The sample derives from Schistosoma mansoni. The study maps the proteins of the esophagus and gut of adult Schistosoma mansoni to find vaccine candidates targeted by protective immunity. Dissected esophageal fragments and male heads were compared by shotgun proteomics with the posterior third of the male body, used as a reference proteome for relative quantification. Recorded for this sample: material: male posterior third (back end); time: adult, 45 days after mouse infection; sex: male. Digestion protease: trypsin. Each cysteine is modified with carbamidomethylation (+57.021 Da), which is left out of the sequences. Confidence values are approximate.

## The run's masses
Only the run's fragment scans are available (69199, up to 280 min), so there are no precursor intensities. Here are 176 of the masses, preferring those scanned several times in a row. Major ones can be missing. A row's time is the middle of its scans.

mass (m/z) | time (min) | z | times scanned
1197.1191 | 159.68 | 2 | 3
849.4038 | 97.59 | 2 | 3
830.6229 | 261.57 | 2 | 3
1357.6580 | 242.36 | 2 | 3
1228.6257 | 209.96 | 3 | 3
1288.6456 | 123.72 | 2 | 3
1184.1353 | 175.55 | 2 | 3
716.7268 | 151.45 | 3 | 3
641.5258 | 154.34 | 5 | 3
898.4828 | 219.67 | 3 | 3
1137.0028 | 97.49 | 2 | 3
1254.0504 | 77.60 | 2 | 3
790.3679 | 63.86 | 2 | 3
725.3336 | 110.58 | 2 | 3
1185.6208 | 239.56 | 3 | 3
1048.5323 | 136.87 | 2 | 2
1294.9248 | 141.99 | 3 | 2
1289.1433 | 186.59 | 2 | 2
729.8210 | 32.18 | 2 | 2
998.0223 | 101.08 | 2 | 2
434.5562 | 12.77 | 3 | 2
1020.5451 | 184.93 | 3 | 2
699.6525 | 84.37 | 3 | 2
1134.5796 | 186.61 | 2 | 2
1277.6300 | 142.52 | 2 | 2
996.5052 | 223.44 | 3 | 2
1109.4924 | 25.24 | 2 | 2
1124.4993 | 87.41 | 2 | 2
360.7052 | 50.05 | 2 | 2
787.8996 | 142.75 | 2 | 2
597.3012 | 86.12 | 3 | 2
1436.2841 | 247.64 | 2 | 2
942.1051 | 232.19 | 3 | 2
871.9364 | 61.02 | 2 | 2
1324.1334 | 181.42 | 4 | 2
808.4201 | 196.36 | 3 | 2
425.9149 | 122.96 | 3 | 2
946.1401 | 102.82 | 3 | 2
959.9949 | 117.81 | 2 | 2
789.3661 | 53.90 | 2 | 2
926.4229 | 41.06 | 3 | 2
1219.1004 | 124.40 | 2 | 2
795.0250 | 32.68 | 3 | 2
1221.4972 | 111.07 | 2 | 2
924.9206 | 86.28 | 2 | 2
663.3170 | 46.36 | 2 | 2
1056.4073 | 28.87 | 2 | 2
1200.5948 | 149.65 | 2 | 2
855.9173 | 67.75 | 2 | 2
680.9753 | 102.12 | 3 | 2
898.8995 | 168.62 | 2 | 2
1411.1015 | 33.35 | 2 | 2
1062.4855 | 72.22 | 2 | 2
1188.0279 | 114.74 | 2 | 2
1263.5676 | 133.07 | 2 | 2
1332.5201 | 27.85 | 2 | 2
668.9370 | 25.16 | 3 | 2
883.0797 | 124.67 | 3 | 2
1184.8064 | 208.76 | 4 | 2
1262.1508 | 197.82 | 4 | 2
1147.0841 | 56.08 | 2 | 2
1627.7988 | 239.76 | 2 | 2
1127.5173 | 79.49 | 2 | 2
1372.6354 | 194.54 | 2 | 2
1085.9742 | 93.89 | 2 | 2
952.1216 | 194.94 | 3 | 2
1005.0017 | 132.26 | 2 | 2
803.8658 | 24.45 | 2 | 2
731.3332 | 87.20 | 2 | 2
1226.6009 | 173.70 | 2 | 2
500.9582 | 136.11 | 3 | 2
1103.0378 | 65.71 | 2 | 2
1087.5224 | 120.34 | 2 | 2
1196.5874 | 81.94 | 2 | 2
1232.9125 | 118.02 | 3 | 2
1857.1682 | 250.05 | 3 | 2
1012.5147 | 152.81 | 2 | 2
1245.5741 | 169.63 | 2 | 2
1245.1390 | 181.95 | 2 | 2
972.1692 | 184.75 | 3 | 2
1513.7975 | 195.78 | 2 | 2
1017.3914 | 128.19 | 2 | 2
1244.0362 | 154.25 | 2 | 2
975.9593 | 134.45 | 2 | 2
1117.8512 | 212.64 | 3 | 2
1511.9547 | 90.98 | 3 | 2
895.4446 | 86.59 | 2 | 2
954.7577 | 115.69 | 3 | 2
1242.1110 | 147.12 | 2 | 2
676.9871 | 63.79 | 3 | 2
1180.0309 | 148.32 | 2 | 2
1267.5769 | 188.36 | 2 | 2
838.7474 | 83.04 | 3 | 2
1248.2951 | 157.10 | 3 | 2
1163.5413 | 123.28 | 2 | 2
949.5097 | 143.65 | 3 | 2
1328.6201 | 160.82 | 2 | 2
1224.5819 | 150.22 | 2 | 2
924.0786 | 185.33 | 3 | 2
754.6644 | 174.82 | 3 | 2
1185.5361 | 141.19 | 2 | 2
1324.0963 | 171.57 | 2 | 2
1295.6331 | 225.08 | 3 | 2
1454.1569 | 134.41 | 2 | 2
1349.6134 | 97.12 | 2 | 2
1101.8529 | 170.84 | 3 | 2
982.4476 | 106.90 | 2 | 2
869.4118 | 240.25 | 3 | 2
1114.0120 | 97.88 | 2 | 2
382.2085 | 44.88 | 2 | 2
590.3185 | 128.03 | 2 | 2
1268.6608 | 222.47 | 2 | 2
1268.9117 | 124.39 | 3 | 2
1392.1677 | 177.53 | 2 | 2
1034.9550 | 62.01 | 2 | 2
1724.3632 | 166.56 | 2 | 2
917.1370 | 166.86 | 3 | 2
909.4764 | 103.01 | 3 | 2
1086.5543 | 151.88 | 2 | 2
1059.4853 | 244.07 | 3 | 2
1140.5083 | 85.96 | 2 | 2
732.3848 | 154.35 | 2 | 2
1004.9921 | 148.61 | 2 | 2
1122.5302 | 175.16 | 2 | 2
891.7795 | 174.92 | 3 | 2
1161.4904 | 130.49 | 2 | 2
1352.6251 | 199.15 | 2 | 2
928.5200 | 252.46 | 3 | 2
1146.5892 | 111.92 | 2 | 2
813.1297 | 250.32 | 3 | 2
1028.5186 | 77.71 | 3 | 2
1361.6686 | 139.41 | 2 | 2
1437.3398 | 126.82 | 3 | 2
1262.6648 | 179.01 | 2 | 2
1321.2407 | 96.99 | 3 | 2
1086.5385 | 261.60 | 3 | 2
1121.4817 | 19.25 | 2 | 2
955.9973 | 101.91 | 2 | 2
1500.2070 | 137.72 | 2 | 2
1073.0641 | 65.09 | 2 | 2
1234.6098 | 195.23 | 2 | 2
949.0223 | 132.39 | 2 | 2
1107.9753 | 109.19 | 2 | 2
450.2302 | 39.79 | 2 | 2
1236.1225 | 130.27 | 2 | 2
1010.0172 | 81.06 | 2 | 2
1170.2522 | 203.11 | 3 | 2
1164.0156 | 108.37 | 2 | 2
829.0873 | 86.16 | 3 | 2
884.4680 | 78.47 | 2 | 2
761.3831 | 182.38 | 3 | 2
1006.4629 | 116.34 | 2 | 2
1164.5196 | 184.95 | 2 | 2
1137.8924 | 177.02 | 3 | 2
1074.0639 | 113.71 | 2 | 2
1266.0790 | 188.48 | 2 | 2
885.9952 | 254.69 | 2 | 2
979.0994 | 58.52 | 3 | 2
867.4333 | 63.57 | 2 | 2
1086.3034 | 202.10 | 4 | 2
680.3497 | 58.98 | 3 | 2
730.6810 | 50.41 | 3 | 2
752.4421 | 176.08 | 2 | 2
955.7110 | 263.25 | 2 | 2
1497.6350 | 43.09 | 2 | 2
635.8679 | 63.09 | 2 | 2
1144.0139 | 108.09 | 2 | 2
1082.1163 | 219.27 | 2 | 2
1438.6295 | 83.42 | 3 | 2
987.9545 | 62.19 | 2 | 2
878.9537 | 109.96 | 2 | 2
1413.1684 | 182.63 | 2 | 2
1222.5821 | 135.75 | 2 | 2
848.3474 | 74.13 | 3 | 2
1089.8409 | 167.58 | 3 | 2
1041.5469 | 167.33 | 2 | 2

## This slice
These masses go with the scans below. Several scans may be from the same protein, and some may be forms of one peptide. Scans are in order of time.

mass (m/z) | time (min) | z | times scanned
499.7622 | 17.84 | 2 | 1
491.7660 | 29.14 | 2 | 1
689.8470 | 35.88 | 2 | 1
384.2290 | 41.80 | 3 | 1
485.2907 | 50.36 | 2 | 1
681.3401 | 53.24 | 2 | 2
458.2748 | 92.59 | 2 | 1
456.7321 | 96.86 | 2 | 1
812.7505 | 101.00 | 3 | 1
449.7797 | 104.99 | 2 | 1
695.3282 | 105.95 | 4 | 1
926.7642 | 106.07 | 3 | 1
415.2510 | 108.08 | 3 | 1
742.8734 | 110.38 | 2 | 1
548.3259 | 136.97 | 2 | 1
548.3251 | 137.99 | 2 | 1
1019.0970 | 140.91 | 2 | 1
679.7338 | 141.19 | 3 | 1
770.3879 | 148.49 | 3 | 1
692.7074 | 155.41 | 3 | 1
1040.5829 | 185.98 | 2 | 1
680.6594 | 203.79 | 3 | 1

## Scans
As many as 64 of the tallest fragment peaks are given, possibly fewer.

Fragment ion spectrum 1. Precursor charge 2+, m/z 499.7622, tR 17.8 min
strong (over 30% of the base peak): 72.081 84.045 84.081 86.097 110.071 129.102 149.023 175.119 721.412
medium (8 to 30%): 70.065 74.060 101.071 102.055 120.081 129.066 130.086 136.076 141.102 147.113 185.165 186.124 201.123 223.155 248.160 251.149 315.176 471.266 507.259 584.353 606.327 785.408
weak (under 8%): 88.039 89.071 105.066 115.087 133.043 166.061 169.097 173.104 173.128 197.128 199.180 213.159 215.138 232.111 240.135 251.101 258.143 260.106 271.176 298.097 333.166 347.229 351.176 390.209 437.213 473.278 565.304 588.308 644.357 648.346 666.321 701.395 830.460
Fragment annotation: 175.119 (y1 +R), 648.346 (y5), 785.408 (y6 +H), 351.176 (b3 +NVH), 471.266 (y4-CH4SO), 584.353 (y5-CH4SO), 721.412 (y6-CH4SO), 333.166 (b3-H2O), 186.124 (a2), 72.081 (imm. V), 86.097 (imm. L/I), 110.071 (imm. H)
Rank 1: NVHLM(ox)NVR
Reliability: 0.85
Next best: another sequence or form (0.15)

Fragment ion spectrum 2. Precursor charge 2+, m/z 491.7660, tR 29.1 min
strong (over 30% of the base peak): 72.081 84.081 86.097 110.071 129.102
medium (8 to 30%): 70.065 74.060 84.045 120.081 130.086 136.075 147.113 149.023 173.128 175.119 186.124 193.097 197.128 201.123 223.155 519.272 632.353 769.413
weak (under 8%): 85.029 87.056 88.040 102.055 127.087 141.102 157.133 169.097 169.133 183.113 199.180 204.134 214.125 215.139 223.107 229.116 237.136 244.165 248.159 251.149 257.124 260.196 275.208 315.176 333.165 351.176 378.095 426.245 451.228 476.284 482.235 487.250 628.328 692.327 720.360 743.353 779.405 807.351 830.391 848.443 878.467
Compared with scan 1, the neutral mass is about 15.99 Da lighter. Shared peaks include scan 1's b3 and y1. Moved by the same mass: that scan's y5 to 632.353, y6 to 769.413.
Fragment annotation: 175.119 (y1 +R), 519.272 (y4 +MNV), 632.353 (y5 +L), 769.413 (y6 +H), 351.176 (b3 +NVH), 333.165 (b3-H2O), 87.056 (a1), 186.124 (a2), 223.155 (internal HL-CO), 237.136 (internal VH), 251.149 (internal HL), 72.081 (imm. V), 86.097 (imm. L/I), 110.071 (imm. H)
Rank 1: NVHLMNVR
Reliability: 0.95

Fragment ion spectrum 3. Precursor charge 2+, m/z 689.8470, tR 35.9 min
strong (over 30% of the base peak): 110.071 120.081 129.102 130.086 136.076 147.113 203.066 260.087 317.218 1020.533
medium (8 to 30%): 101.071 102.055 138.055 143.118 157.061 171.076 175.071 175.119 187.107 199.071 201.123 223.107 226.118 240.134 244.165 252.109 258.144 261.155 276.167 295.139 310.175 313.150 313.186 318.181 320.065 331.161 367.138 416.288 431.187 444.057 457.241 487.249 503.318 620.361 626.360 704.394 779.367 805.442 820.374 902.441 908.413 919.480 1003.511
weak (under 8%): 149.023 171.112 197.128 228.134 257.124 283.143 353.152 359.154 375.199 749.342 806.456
Fragment annotation: 147.113 (y1 +K), 317.218 (y3 +GL), 416.288 (y4 +V), 503.318 (y5 +S), 704.394 (y7 +SN), 805.442 (y8 +T), 919.480 (y9 +N), 1020.533 (y10 +T), 203.066 (b2 +SD), 260.087 (b3 +G), 359.154 (b4 +V), 129.102 (y1-H2O), 130.086 (y1-NH3), 1003.511 (y10-NH3), 175.071 (a2), 331.161 (a4), 240.134 (internal GVT-H2O), 258.144 (internal GVT)
Rank 1: SDGVTNTSNSVGLK
Reliability: 0.99

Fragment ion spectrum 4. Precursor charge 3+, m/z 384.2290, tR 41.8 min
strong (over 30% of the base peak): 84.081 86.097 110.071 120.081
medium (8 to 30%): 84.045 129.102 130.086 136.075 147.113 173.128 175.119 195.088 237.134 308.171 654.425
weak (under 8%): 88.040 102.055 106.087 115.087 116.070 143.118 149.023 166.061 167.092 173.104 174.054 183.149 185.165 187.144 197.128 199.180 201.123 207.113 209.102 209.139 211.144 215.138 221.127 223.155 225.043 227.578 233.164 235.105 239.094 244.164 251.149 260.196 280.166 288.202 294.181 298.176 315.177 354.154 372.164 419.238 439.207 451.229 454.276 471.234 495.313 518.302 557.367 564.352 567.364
Fragment annotation: 147.113 (y1 +K), 260.196 (y2 +L), 454.276 (y4 +GH), 567.364 (y5 +I), 237.134 (b2 +VH), 308.171 (b3 +A), 471.234 (b4 +Y), 129.102 (y1-H2O), 130.086 (y1-NH3), 209.139 (a2), 167.092 (internal GH-CO), 195.088 (internal GH), 207.113 (internal AY-CO), 209.102 (internal HA), 223.155 (internal HL-CO), 235.105 (internal AY), 251.149 (internal HL), 372.164 (internal HAY), 84.081 (imm. K-NH3), 86.097 (imm. L/I), 110.071 (imm. H), 136.075 (imm. Y)
Rank 1: VHAYLIGHLK
Reliability: 0.99

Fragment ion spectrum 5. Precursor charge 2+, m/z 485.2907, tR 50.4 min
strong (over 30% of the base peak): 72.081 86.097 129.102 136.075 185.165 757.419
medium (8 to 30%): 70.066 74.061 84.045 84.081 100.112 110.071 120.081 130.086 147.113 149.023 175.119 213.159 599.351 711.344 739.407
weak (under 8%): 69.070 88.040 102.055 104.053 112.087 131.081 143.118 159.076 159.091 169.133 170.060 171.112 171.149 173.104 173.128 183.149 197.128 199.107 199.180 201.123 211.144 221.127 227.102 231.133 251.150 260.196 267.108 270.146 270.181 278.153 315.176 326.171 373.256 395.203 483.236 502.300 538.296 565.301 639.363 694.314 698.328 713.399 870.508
Fragment annotation: 175.119 (y1 +R), 373.256 (y3 +VV), 502.300 (y4 +E), 599.351 (y5 +P), 757.419 (y7 +GT), 870.508 (y8 +L), 213.159 (b2 +VL), 270.181 (b3 +G), 739.407 (y7-H2O), 185.165 (a2), 131.081 (internal GT-CO), 143.118 (internal LG-CO), 159.076 (internal GT), 171.112 (internal LG), 199.107 (internal TP), 227.102 (internal PE), 326.171 (internal PEV), 70.066 (imm. P), 72.081 (imm. V), 74.061 (imm. T), 84.045 (imm. E-H2O), 86.097 (imm. L/I), 102.055 (imm. E), 112.087 (imm. R-NH3)
Rank 1: VLGTPEVVR
Reliability: 0.99

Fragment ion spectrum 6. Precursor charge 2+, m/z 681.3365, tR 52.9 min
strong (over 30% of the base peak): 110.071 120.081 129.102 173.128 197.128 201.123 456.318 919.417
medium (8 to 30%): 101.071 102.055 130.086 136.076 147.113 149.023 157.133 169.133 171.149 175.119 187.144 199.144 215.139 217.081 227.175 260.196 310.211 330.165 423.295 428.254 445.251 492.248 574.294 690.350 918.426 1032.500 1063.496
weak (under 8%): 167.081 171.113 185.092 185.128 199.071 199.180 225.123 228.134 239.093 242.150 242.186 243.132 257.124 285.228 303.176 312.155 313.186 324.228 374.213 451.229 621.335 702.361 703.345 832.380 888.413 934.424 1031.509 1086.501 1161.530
Fragment annotation: 175.119 (y1 +R), 303.176 (y2 +Q), 374.213 (y3 +A), 445.251 (y4 +A), 574.294 (y5 +E), 918.426 (y8 +SEQ), 1031.509 (y9 +I), 201.123 (b2 +SL), 330.165 (b3 +E), 312.155 (b3-H2O), 173.128 (a2), 101.071 (imm. Q), 102.055 (imm. E)
Rank 1: SLEISEQEAAQR with an M+1 precursor
Reliability: 0.90

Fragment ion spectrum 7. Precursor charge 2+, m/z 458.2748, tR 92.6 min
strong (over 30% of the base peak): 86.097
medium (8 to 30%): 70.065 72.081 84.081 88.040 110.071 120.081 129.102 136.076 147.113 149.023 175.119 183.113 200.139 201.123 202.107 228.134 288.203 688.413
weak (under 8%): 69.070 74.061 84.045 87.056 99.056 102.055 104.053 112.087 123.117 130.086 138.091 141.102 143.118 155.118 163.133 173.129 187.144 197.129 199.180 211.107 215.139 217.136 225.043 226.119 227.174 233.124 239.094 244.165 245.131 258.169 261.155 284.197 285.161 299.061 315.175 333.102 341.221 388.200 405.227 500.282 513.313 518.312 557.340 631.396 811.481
Fragment annotation: 175.119 (y1 +R), 405.227 (y3 +MV), 518.312 (y4 +I), 631.396 (y5 +L), 688.413 (y6 +G), 228.134 (b2 +NL), 388.200 (y3-NH3), 211.107 (b2-NH3), 87.056 (a1), 200.139 (a2), 199.180 (internal LI-CO), 217.136 (internal IM-CO), 227.174 (internal LI), 245.131 (internal IM), 284.197 (internal LGL), 72.081 (imm. V), 86.097 (imm. L/I), 104.053 (imm. M), 112.087 (imm. R-NH3)
Rank 1: NLGLIMVR
Reliability: 0.99

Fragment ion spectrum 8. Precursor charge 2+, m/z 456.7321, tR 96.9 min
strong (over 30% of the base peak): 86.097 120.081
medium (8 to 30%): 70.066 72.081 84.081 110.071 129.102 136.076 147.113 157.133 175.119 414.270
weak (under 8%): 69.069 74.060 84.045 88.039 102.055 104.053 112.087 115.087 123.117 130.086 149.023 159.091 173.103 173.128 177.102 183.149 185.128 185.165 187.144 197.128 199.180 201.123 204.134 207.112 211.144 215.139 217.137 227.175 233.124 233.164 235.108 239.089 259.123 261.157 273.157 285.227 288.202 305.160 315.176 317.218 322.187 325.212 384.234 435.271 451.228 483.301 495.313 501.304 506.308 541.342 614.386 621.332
Fragment annotation: 175.119 (y1 +R), 322.187 (y2 +F), 435.271 (y3 +I), 506.308 (y4 +A), 621.332 (y5 +D), 305.160 (y2-NH3), 86.097 (imm. L/I), 88.039 (imm. D), 112.087 (imm. R-NH3), 120.081 (imm. F)
Rank 1: SGFDAIFR
Reliability: 0.99
Looks chimeric with: LAILSPLGK [z=2] - 147.113 (y1), 185.128 (b2), 204.134 (y2), 317.218 (y3), 414.270 (y4), 501.304 (y5), 614.386 (y6)

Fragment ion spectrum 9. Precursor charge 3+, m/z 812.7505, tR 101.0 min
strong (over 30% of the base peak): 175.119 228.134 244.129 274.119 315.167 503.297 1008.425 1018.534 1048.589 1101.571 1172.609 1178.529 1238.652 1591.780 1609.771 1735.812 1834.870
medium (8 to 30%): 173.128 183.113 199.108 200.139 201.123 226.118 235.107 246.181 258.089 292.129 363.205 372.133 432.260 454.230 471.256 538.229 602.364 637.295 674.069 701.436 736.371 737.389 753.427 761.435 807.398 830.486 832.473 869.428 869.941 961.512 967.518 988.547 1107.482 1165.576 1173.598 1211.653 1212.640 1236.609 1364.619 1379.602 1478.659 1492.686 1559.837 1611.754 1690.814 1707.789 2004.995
Fragment annotation: 246.181 (y2 +VK), 432.260 (y3 +W), 503.297 (y4 +A), 602.364 (y5 +V), 701.436 (y6 +V), 1238.652 (y11), 1609.771 (y14 +PCN), 244.129 (b3 +SGV), 471.256 (b5 +IN), 1735.812 (b16), 1834.870 (b17 +V), 2004.995 (b19 +VA), 1591.780 (y14-H2O), 226.118 (b3-H2O), 454.230 (b5-NH3), 372.133 (internal PCN), 637.295 (internal PSSHEV)
Rank 1: SGVINLDKPCNPSSHEVVAWVK
Reliability: 0.99

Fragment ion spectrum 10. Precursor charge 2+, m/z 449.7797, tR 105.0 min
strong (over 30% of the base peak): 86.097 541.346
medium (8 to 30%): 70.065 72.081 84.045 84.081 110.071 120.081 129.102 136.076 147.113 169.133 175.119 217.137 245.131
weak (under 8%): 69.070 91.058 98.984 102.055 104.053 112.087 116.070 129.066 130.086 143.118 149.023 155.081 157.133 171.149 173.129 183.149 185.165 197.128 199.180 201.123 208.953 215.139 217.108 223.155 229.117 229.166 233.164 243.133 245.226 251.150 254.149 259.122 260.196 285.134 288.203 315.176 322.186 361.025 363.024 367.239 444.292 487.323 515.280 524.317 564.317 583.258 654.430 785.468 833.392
Fragment annotation: 175.119 (y1 +R), 288.203 (y2 +L), 444.292 (y4 +GV), 541.346 (y5 +P), 654.430 (y6 +L), 785.468 (y7 +M), 245.131 (b2 +LM), 524.317 (y5-NH3), 217.137 (a2), 155.081 (internal PG), 254.149 (internal PGV), 70.065 (imm. P), 72.081 (imm. V), 86.097 (imm. L/I), 104.053 (imm. M), 112.087 (imm. R-NH3)
Rank 1: LMLPGVLR
Reliability: 0.99

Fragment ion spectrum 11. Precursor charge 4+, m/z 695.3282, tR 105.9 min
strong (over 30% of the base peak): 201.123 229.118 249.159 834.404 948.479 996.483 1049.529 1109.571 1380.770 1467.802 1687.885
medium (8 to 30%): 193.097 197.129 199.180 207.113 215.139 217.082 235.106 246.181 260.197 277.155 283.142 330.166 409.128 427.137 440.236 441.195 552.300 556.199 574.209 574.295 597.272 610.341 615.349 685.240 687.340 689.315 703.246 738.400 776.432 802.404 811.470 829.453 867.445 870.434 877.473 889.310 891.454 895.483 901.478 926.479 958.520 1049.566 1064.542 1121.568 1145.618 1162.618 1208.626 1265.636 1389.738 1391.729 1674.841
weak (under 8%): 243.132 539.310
Fragment annotation: 260.197 (y2 +IK), 552.300 (y4 +EY), 877.473 (y7 +PLD), 1380.770 (y11), 1467.802 (y12 +S), 1687.885 (y14 +GY), 427.137 (b3 +ECH), 574.209 (b4 +F), 703.246 (b5 +E), 889.310 (b7 +AD), 409.128 (b3-H2O), 556.199 (b4-H2O), 685.240 (b5-H2O)
Rank 1: ECHFEADTTGYSPLHRPLDEYIK
Reliability: 0.90

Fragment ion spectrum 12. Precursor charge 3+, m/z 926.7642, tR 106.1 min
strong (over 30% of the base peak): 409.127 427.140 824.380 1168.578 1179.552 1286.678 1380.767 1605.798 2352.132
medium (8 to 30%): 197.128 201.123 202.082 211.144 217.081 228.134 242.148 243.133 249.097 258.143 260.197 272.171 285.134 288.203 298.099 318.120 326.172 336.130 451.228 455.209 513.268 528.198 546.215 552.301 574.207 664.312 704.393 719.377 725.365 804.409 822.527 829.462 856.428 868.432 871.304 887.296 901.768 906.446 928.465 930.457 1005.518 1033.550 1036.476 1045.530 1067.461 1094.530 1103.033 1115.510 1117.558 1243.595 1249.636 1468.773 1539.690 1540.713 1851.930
Same neutral mass as scan 11, at another charge and at about the same time. Shared peaks include scan 11's b3, b4, y2, y4 and y11.
Fragment annotation: 260.197 (y2 +IK), 552.301 (y4 +EY), 1033.550 (y8), 1380.767 (y11 +PLH), 1103.033 (y19++), 2352.132 (y20 +F), 427.140 (b3 +ECH), 574.207 (b4 +F), 546.215 (b9++), 1094.530 (y19-NH3++), 409.127 (b3-H2O), 871.304 (b7-H2O), 326.172 (internal PLD), 455.209 (internal PLDE)
Rank 1: ECHFEADTTGYSPLHRPLDEYIK
Reliability: 0.90

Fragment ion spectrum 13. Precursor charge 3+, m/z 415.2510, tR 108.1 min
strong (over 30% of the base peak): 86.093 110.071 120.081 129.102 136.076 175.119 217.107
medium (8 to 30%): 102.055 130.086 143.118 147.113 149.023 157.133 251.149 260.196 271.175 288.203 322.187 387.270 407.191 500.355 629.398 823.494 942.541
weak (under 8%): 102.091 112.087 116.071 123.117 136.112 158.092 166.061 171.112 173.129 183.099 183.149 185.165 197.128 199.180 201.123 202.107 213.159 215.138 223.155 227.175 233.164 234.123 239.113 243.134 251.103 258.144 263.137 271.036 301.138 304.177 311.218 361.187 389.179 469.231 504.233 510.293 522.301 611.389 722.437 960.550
Fragment annotation: 147.113 (y1 +K), 260.196 (y2 +L), 510.293 (y4 +SY), 722.437 (y6 +VL), 823.494 (y7 +T), 960.550 (y8 +H), 171.112 (b2 +VA), 522.301 (b5 +LHT), 129.102 (y1-H2O), 130.086 (y1-NH3), 942.541 (y8-H2O), 143.118 (a2), 322.187 (internal ALH), 110.071 (imm. H), 136.076 (imm. Y)
Rank 1: VALHTVLSYLK
Reliability: 0.99

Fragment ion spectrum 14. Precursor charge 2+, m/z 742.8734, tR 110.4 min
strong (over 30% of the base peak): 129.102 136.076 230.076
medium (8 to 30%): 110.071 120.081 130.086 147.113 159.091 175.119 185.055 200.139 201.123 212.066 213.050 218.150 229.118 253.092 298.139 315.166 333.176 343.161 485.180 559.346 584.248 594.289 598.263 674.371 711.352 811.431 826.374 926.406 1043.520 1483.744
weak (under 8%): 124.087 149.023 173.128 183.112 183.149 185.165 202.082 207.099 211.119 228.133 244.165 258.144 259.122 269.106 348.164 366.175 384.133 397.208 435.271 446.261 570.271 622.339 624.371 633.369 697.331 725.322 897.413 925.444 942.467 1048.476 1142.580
Fragment annotation: 147.113 (y1 +K), 218.150 (y2 +A), 333.176 (y3 +D), 446.261 (y4 +L), 559.346 (y5 +I), 674.371 (y6 +D), 811.431 (y7 +H), 942.467 (y8 +M), 1043.520 (y9 +T), 1142.580 (y10 +V), 230.076 (b2 +DN), 343.161 (b3 +L), 926.406 (b8), 129.102 (y1-H2O), 130.086 (y1-NH3), 200.139 (y2-H2O), 201.123 (y2-NH3), 397.208 (y7-H2O++), 925.444 (y8-NH3), 212.066 (b2-H2O), 213.050 (b2-NH3), 202.082 (a2), 315.166 (a3), 228.133 (internal NL), 229.118 (internal DI), 253.092 (internal HD), 269.106 (internal MH), 366.175 (internal HDI), 384.133 (internal MHD), 485.180 (internal TMHD), 110.071 (imm. H)
Rank 1: DNLVTMHDILDAK
Reliability: 0.99

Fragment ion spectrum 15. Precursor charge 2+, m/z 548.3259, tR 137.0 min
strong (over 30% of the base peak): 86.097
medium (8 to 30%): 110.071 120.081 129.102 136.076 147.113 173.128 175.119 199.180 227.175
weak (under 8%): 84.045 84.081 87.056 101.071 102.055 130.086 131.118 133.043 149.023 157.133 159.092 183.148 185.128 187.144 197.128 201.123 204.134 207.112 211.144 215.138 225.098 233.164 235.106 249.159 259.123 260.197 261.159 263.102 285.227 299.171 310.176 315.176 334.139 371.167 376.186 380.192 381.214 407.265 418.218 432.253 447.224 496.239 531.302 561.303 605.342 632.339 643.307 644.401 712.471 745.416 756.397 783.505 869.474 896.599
Fragment annotation: 147.113 (y1 +K), 310.176 (y2 +Y), 381.214 (y3 +A), 496.239 (y4 +D), 643.307 (y5 +F), 756.397 (y6 +L), 869.474 (y7 +L), 227.175 (b2 +II), 129.102 (y1-H2O), 130.086 (y1-NH3), 199.180 (a2), 207.112 (internal AY-CO), 233.164 (internal LF-CO), 235.106 (internal AY), 261.159 (internal LF), 263.102 (internal FD), 334.139 (internal FDA), 376.186 (internal LFD), 447.224 (internal LFDA), 84.081 (imm. K-NH3), 86.097 (imm. L/I), 120.081 (imm. F), 136.076 (imm. Y)
Rank 1: IILLFDAYK
Reliability: 0.99

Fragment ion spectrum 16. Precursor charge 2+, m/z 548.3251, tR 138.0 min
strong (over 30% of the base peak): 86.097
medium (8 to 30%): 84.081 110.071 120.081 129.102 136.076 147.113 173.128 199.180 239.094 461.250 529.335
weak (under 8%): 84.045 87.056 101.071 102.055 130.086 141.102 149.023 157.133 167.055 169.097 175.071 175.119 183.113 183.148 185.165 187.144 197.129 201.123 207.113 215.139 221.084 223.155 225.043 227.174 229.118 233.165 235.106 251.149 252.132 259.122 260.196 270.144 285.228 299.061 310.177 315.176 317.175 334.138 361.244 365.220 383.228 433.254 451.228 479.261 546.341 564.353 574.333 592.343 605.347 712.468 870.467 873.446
Same precursor as scan 15. Recurring here: scan 15's b2, y1 and y2.
Fragment annotation: 147.113 (y1 +K), 310.177 (y2 +Y), 227.174 (b2 +II), 129.102 (y1-H2O), 130.086 (y1-NH3), 199.180 (a2), 334.138 (internal FDA), 84.081 (imm. K-NH3), 86.097 (imm. L/I), 120.081 (imm. F), 136.076 (imm. Y)
Rank 1: IILLFDAYK
Reliability: 0.90
Looks chimeric with: EVLHLPSDIIPATLK [z=3] - 229.118 (b2), 260.196 (y2), 361.244 (y3), 479.261 (b4), 529.335 (y5), 592.343 (b5)

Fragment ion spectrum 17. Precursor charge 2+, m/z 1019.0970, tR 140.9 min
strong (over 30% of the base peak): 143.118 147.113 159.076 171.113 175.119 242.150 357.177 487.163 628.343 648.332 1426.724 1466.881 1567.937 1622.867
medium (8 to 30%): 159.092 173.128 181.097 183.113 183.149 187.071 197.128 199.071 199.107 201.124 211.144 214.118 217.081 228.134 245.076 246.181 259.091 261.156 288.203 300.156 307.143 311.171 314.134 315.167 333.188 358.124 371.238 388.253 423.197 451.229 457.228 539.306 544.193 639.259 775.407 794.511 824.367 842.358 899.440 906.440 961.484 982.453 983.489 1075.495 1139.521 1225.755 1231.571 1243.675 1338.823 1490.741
Fragment annotation: 147.113 (y1 +K), 246.181 (y2 +V), 388.253 (y4 +AA), 794.511 (y8), 1225.755 (y11 +FQR), 1338.823 (y12 +L), 1466.881 (y14 +GA), 1567.937 (y15 +T), 171.113 (b2 +AV), 300.156 (b3 +E), 357.177 (b4 +G), 1243.675 (b12), 143.118 (a2), 242.150 (internal GAL)
Rank 1: AVEGLTGALFQRPPLVAAVK
Reliability: 0.99

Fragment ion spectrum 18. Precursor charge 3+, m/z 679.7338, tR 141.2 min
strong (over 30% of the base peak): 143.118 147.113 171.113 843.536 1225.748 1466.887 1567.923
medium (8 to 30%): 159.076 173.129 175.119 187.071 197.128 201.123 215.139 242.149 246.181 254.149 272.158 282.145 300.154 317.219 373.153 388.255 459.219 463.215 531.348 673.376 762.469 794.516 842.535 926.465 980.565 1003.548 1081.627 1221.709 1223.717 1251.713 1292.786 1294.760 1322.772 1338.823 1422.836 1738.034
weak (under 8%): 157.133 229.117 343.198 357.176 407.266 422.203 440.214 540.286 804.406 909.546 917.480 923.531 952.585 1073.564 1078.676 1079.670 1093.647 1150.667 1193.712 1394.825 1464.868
Same neutral mass as scan 17, in a different charge state and at about the same time. Shared peaks include that scan's y1, y2, y4, y8, y11, y12, y14 and y15.
Fragment annotation: 147.113 (y1 +K), 246.181 (y2 +V), 317.219 (y3 +A), 388.255 (y4 +A), 794.516 (y8), 1078.676 (y10 +QR), 1225.748 (y11 +F), 1338.823 (y12 +L), 1466.887 (y14 +GA), 1567.923 (y15 +T), 1738.034 (y17 +GL), 171.113 (b2 +AV), 300.154 (b3 +E), 357.176 (b4 +G), 282.145 (b3-H2O), 143.118 (a2), 272.158 (a3), 159.076 (internal TG), 187.071 (internal EG), 197.128 (internal LT-H2O), 201.123 (internal VE-CO), 215.139 (internal LT), 229.117 (internal VE), 242.149 (internal GAL), 343.198 (internal LTGA), 407.266 (internal PPLV), 1079.670 (y10 M+1)
Rank 1: AVEGLTGALFQRPPLVAAVK
Reliability: 0.99

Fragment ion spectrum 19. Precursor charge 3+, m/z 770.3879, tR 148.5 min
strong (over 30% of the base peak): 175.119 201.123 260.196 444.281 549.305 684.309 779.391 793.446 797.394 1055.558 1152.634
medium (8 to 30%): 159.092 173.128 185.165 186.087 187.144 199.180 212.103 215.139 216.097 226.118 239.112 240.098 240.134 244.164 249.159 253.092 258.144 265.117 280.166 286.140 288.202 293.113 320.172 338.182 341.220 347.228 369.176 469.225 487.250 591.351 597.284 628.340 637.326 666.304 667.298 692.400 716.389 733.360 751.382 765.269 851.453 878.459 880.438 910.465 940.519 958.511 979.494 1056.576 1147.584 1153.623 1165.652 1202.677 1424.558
Fragment annotation: 260.196 (y2 +LK), 347.228 (y3 +S), 444.281 (y4 +P), 591.351 (y5 +F), 692.400 (y6 +T), 793.446 (y7 +T), 940.519 (y8 +F), 1055.558 (y9 +D), 201.123 (b2 +LS), 338.182 (b3 +H), 469.225 (b4 +M), 597.284 (b5 +Q), 684.309 (b6 +S), 797.394 (b7 +I), 910.465 (b8 +L), 320.172 (b3-H2O), 666.304 (b6-H2O), 667.298 (b6-NH3), 779.391 (b7-H2O), 979.494 (b9-H2O), 173.128 (a2), 216.097 (internal QS)
Rank 1: LSHMQSILSEQDFTTFPSLK
Reliability: 0.99

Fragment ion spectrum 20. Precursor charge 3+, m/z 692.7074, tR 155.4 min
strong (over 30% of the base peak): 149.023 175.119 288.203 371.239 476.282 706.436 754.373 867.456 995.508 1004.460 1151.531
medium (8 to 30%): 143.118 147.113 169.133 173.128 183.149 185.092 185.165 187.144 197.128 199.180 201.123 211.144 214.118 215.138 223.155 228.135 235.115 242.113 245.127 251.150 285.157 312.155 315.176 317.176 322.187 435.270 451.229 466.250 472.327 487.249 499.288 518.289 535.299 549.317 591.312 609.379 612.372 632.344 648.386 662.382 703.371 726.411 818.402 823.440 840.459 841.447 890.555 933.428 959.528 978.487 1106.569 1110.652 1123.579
Fragment annotation: 175.119 (y1 +R), 476.282 (y4 +TIS), 591.312 (y5 +D), 754.373 (y6 +Y), 867.456 (y7 +I), 995.508 (y8 +Q), 1123.579 (y9 +Q), 499.288 (b4), 612.372 (b5 +I), 726.411 (b6 +N), 840.459 (b7 +N), 245.127 (y2-NH3), 978.487 (y8-NH3), 185.092 (b3-NH3++)
Rank 1: KQELINNLQQIYDTISR
Reliability: 0.99
Looks chimeric with: NVAIHLPVDFVTADKFADDANTEIR [z=4] - 214.118 (b2), 285.157 (b3), 288.203 (y2), 518.289 (y4), 535.299 (b5), 648.386 (b6), 703.371 (y6), 818.402 (y7), 933.428 (y8), 959.528 (b9), 1004.460 (y9), 1151.531 (y10)

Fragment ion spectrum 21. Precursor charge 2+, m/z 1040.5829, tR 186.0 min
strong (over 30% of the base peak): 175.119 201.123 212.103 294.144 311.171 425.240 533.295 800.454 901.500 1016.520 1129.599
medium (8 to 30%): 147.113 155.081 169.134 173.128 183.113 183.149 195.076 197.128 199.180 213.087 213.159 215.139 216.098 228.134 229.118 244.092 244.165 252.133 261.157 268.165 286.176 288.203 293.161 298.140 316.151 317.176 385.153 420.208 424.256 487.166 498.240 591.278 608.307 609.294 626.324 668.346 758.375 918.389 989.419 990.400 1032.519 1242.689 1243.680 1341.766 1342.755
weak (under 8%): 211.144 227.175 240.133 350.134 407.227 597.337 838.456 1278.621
Fragment annotation: 147.113 (y1 +K), 420.208 (y4 +SGE), 533.295 (y5 +L), 800.454 (y8 +PGI), 901.500 (y9 +T), 1016.520 (y10 +D), 1129.599 (y11 +I), 1242.689 (y12 +I), 1341.766 (y13 +V), 212.103 (b2 +NP), 311.171 (b3 +V), 424.256 (b4 +L), 626.324 (b6 +DS), 838.456 (b8 +IV), 316.151 (y3-NH3), 195.076 (b2-NH3), 293.161 (b3-H2O), 294.144 (b3-NH3), 407.227 (b4-NH3), 608.307 (b6-H2O), 609.294 (b6-NH3), 155.081 (internal PG), 169.134 (internal PV-CO), 173.128 (internal SI-CO), 183.113 (internal SI-H2O), 197.128 (internal PV), 199.180 (internal II-CO), 201.123 (internal SI), 213.159 (internal VL), 227.175 (internal II), 229.118 (internal LD), 268.165 (internal PGI), 425.240 (internal PVLD)
Rank 1: NPVLDSIVIIDTPGILSGEK
Reliability: 0.99

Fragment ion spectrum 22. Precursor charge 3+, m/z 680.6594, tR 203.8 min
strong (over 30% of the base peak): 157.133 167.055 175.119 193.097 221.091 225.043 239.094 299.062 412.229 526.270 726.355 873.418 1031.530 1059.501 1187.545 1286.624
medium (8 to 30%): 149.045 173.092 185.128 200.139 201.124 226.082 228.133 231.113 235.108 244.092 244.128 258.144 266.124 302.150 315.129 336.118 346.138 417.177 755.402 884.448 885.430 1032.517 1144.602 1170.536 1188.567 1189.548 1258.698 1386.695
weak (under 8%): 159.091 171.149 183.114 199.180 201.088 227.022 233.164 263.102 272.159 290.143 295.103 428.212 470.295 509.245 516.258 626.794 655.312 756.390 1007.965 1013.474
Fragment annotation: 175.119 (y1 +R), 290.143 (y2 +D), 526.270 (y4 +HV), 655.312 (y5 +E), 726.355 (y6 +A), 873.418 (y7 +F), 1059.501 (y8 +W), 1187.545 (y9 +Q), 1286.624 (y10 +V), 221.091 (b2 +GY), 336.118 (b3 +D), 509.245 (y4-NH3), 428.212 (y7-H2O++), 1170.536 (y9-NH3), 193.097 (a2), 272.159 (internal TAV), 159.091 (imm. W)
Rank 1: GYDFTAVVQWFAEHVDR
Reliability: 0.99
Looks chimeric with: LAENISGVILFEETLHQK [z=3] - 185.128 (b2), 412.229 (y3), 755.402 (y6), 884.448 (y7), 1144.602 (y9)

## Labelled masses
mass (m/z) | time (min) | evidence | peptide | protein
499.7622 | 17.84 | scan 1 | NVHLM(ox)NVR | PUA domain-containing protein (A0A5K4EFY9)
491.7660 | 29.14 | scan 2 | NVHLMNVR | PUA domain-containing protein (A0A5K4EFY9)
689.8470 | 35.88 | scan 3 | SDGVTNTSNSVGLK | PUA domain-containing protein (A0A5K4EFY9)
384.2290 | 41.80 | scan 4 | VHAYLIGHLK | Eh domain containing/past-1-related (A0A3Q0KCZ7)
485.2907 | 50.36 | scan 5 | VLGTPEVVR | Eh domain containing/past-1-related (A0A3Q0KCZ7)
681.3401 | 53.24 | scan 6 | SLEISEQEAAQR with an M+1 precursor | Tropomyosin-2 (P42638)
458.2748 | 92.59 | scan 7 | NLGLIMVR | PUA domain-containing protein (A0A5K4EFY9)
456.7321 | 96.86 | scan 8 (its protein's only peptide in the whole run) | SGFDAIFR | Putative cullin (A0A3Q0KPR6) (rests on one peptide)
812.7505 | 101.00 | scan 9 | SGVINLDKPCNPSSHEVVAWVK | PUA domain-containing protein (A0A5K4EFY9)
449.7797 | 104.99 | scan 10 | LMLPGVLR | PUA domain-containing protein (A0A5K4EFY9)
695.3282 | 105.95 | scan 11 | ECHFEADTTGYSPLHRPLDEYIK | PUA domain-containing protein (A0A5K4EFY9)
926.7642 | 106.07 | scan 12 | ECHFEADTTGYSPLHRPLDEYIK | PUA domain-containing protein (A0A5K4EFY9)
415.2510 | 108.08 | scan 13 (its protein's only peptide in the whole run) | VALHTVLSYLK | Macro domain-containing protein (G4V946) (rests on one peptide)
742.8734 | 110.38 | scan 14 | DNLVTMHDILDAK | PUA domain-containing protein (A0A5K4EFY9)
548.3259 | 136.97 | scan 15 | IILLFDAYK | Eh domain containing/past-1-related (A0A3Q0KCZ7)
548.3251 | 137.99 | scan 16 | IILLFDAYK | Eh domain containing/past-1-related (A0A3Q0KCZ7)
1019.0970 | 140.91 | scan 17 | AVEGLTGALFQRPPLVAAVK | PUA domain-containing protein (A0A5K4EFY9)
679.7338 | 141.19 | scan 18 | AVEGLTGALFQRPPLVAAVK | PUA domain-containing protein (A0A5K4EFY9)
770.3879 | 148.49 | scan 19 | LSHMQSILSEQDFTTFPSLK | Eh domain containing/past-1-related (A0A3Q0KCZ7)
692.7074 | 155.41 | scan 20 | KQELINNLQQIYDTISR | Eh domain containing/past-1-related (A0A3Q0KCZ7)
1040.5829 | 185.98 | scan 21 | NPVLDSIVIIDTPGILSGEK | Eh domain containing/past-1-related (A0A3Q0KCZ7)
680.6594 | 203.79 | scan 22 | GYDFTAVVQWFAEHVDR | Eh domain containing/past-1-related (A0A3Q0KCZ7)

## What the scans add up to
- Scans 1, 2, 3, 7, 9, 10, 11, 12, 14, 17 and 18: 8 peptides of PUA domain-containing protein (A0A5K4EFY9). These scans cover residues 42-94, 156-175, 196-203, 242-254, 299-306 and 388-401 of its 454 residues.
- Scans 4, 5, 15, 16, 19, 20, 21 and 22: 7 peptides of Eh domain containing/past-1-related (A0A3Q0KCZ7). These scans cover residues 137-156, 162-187, 237-245, 300-309, 322-338 and 350-369 of its 472 residues.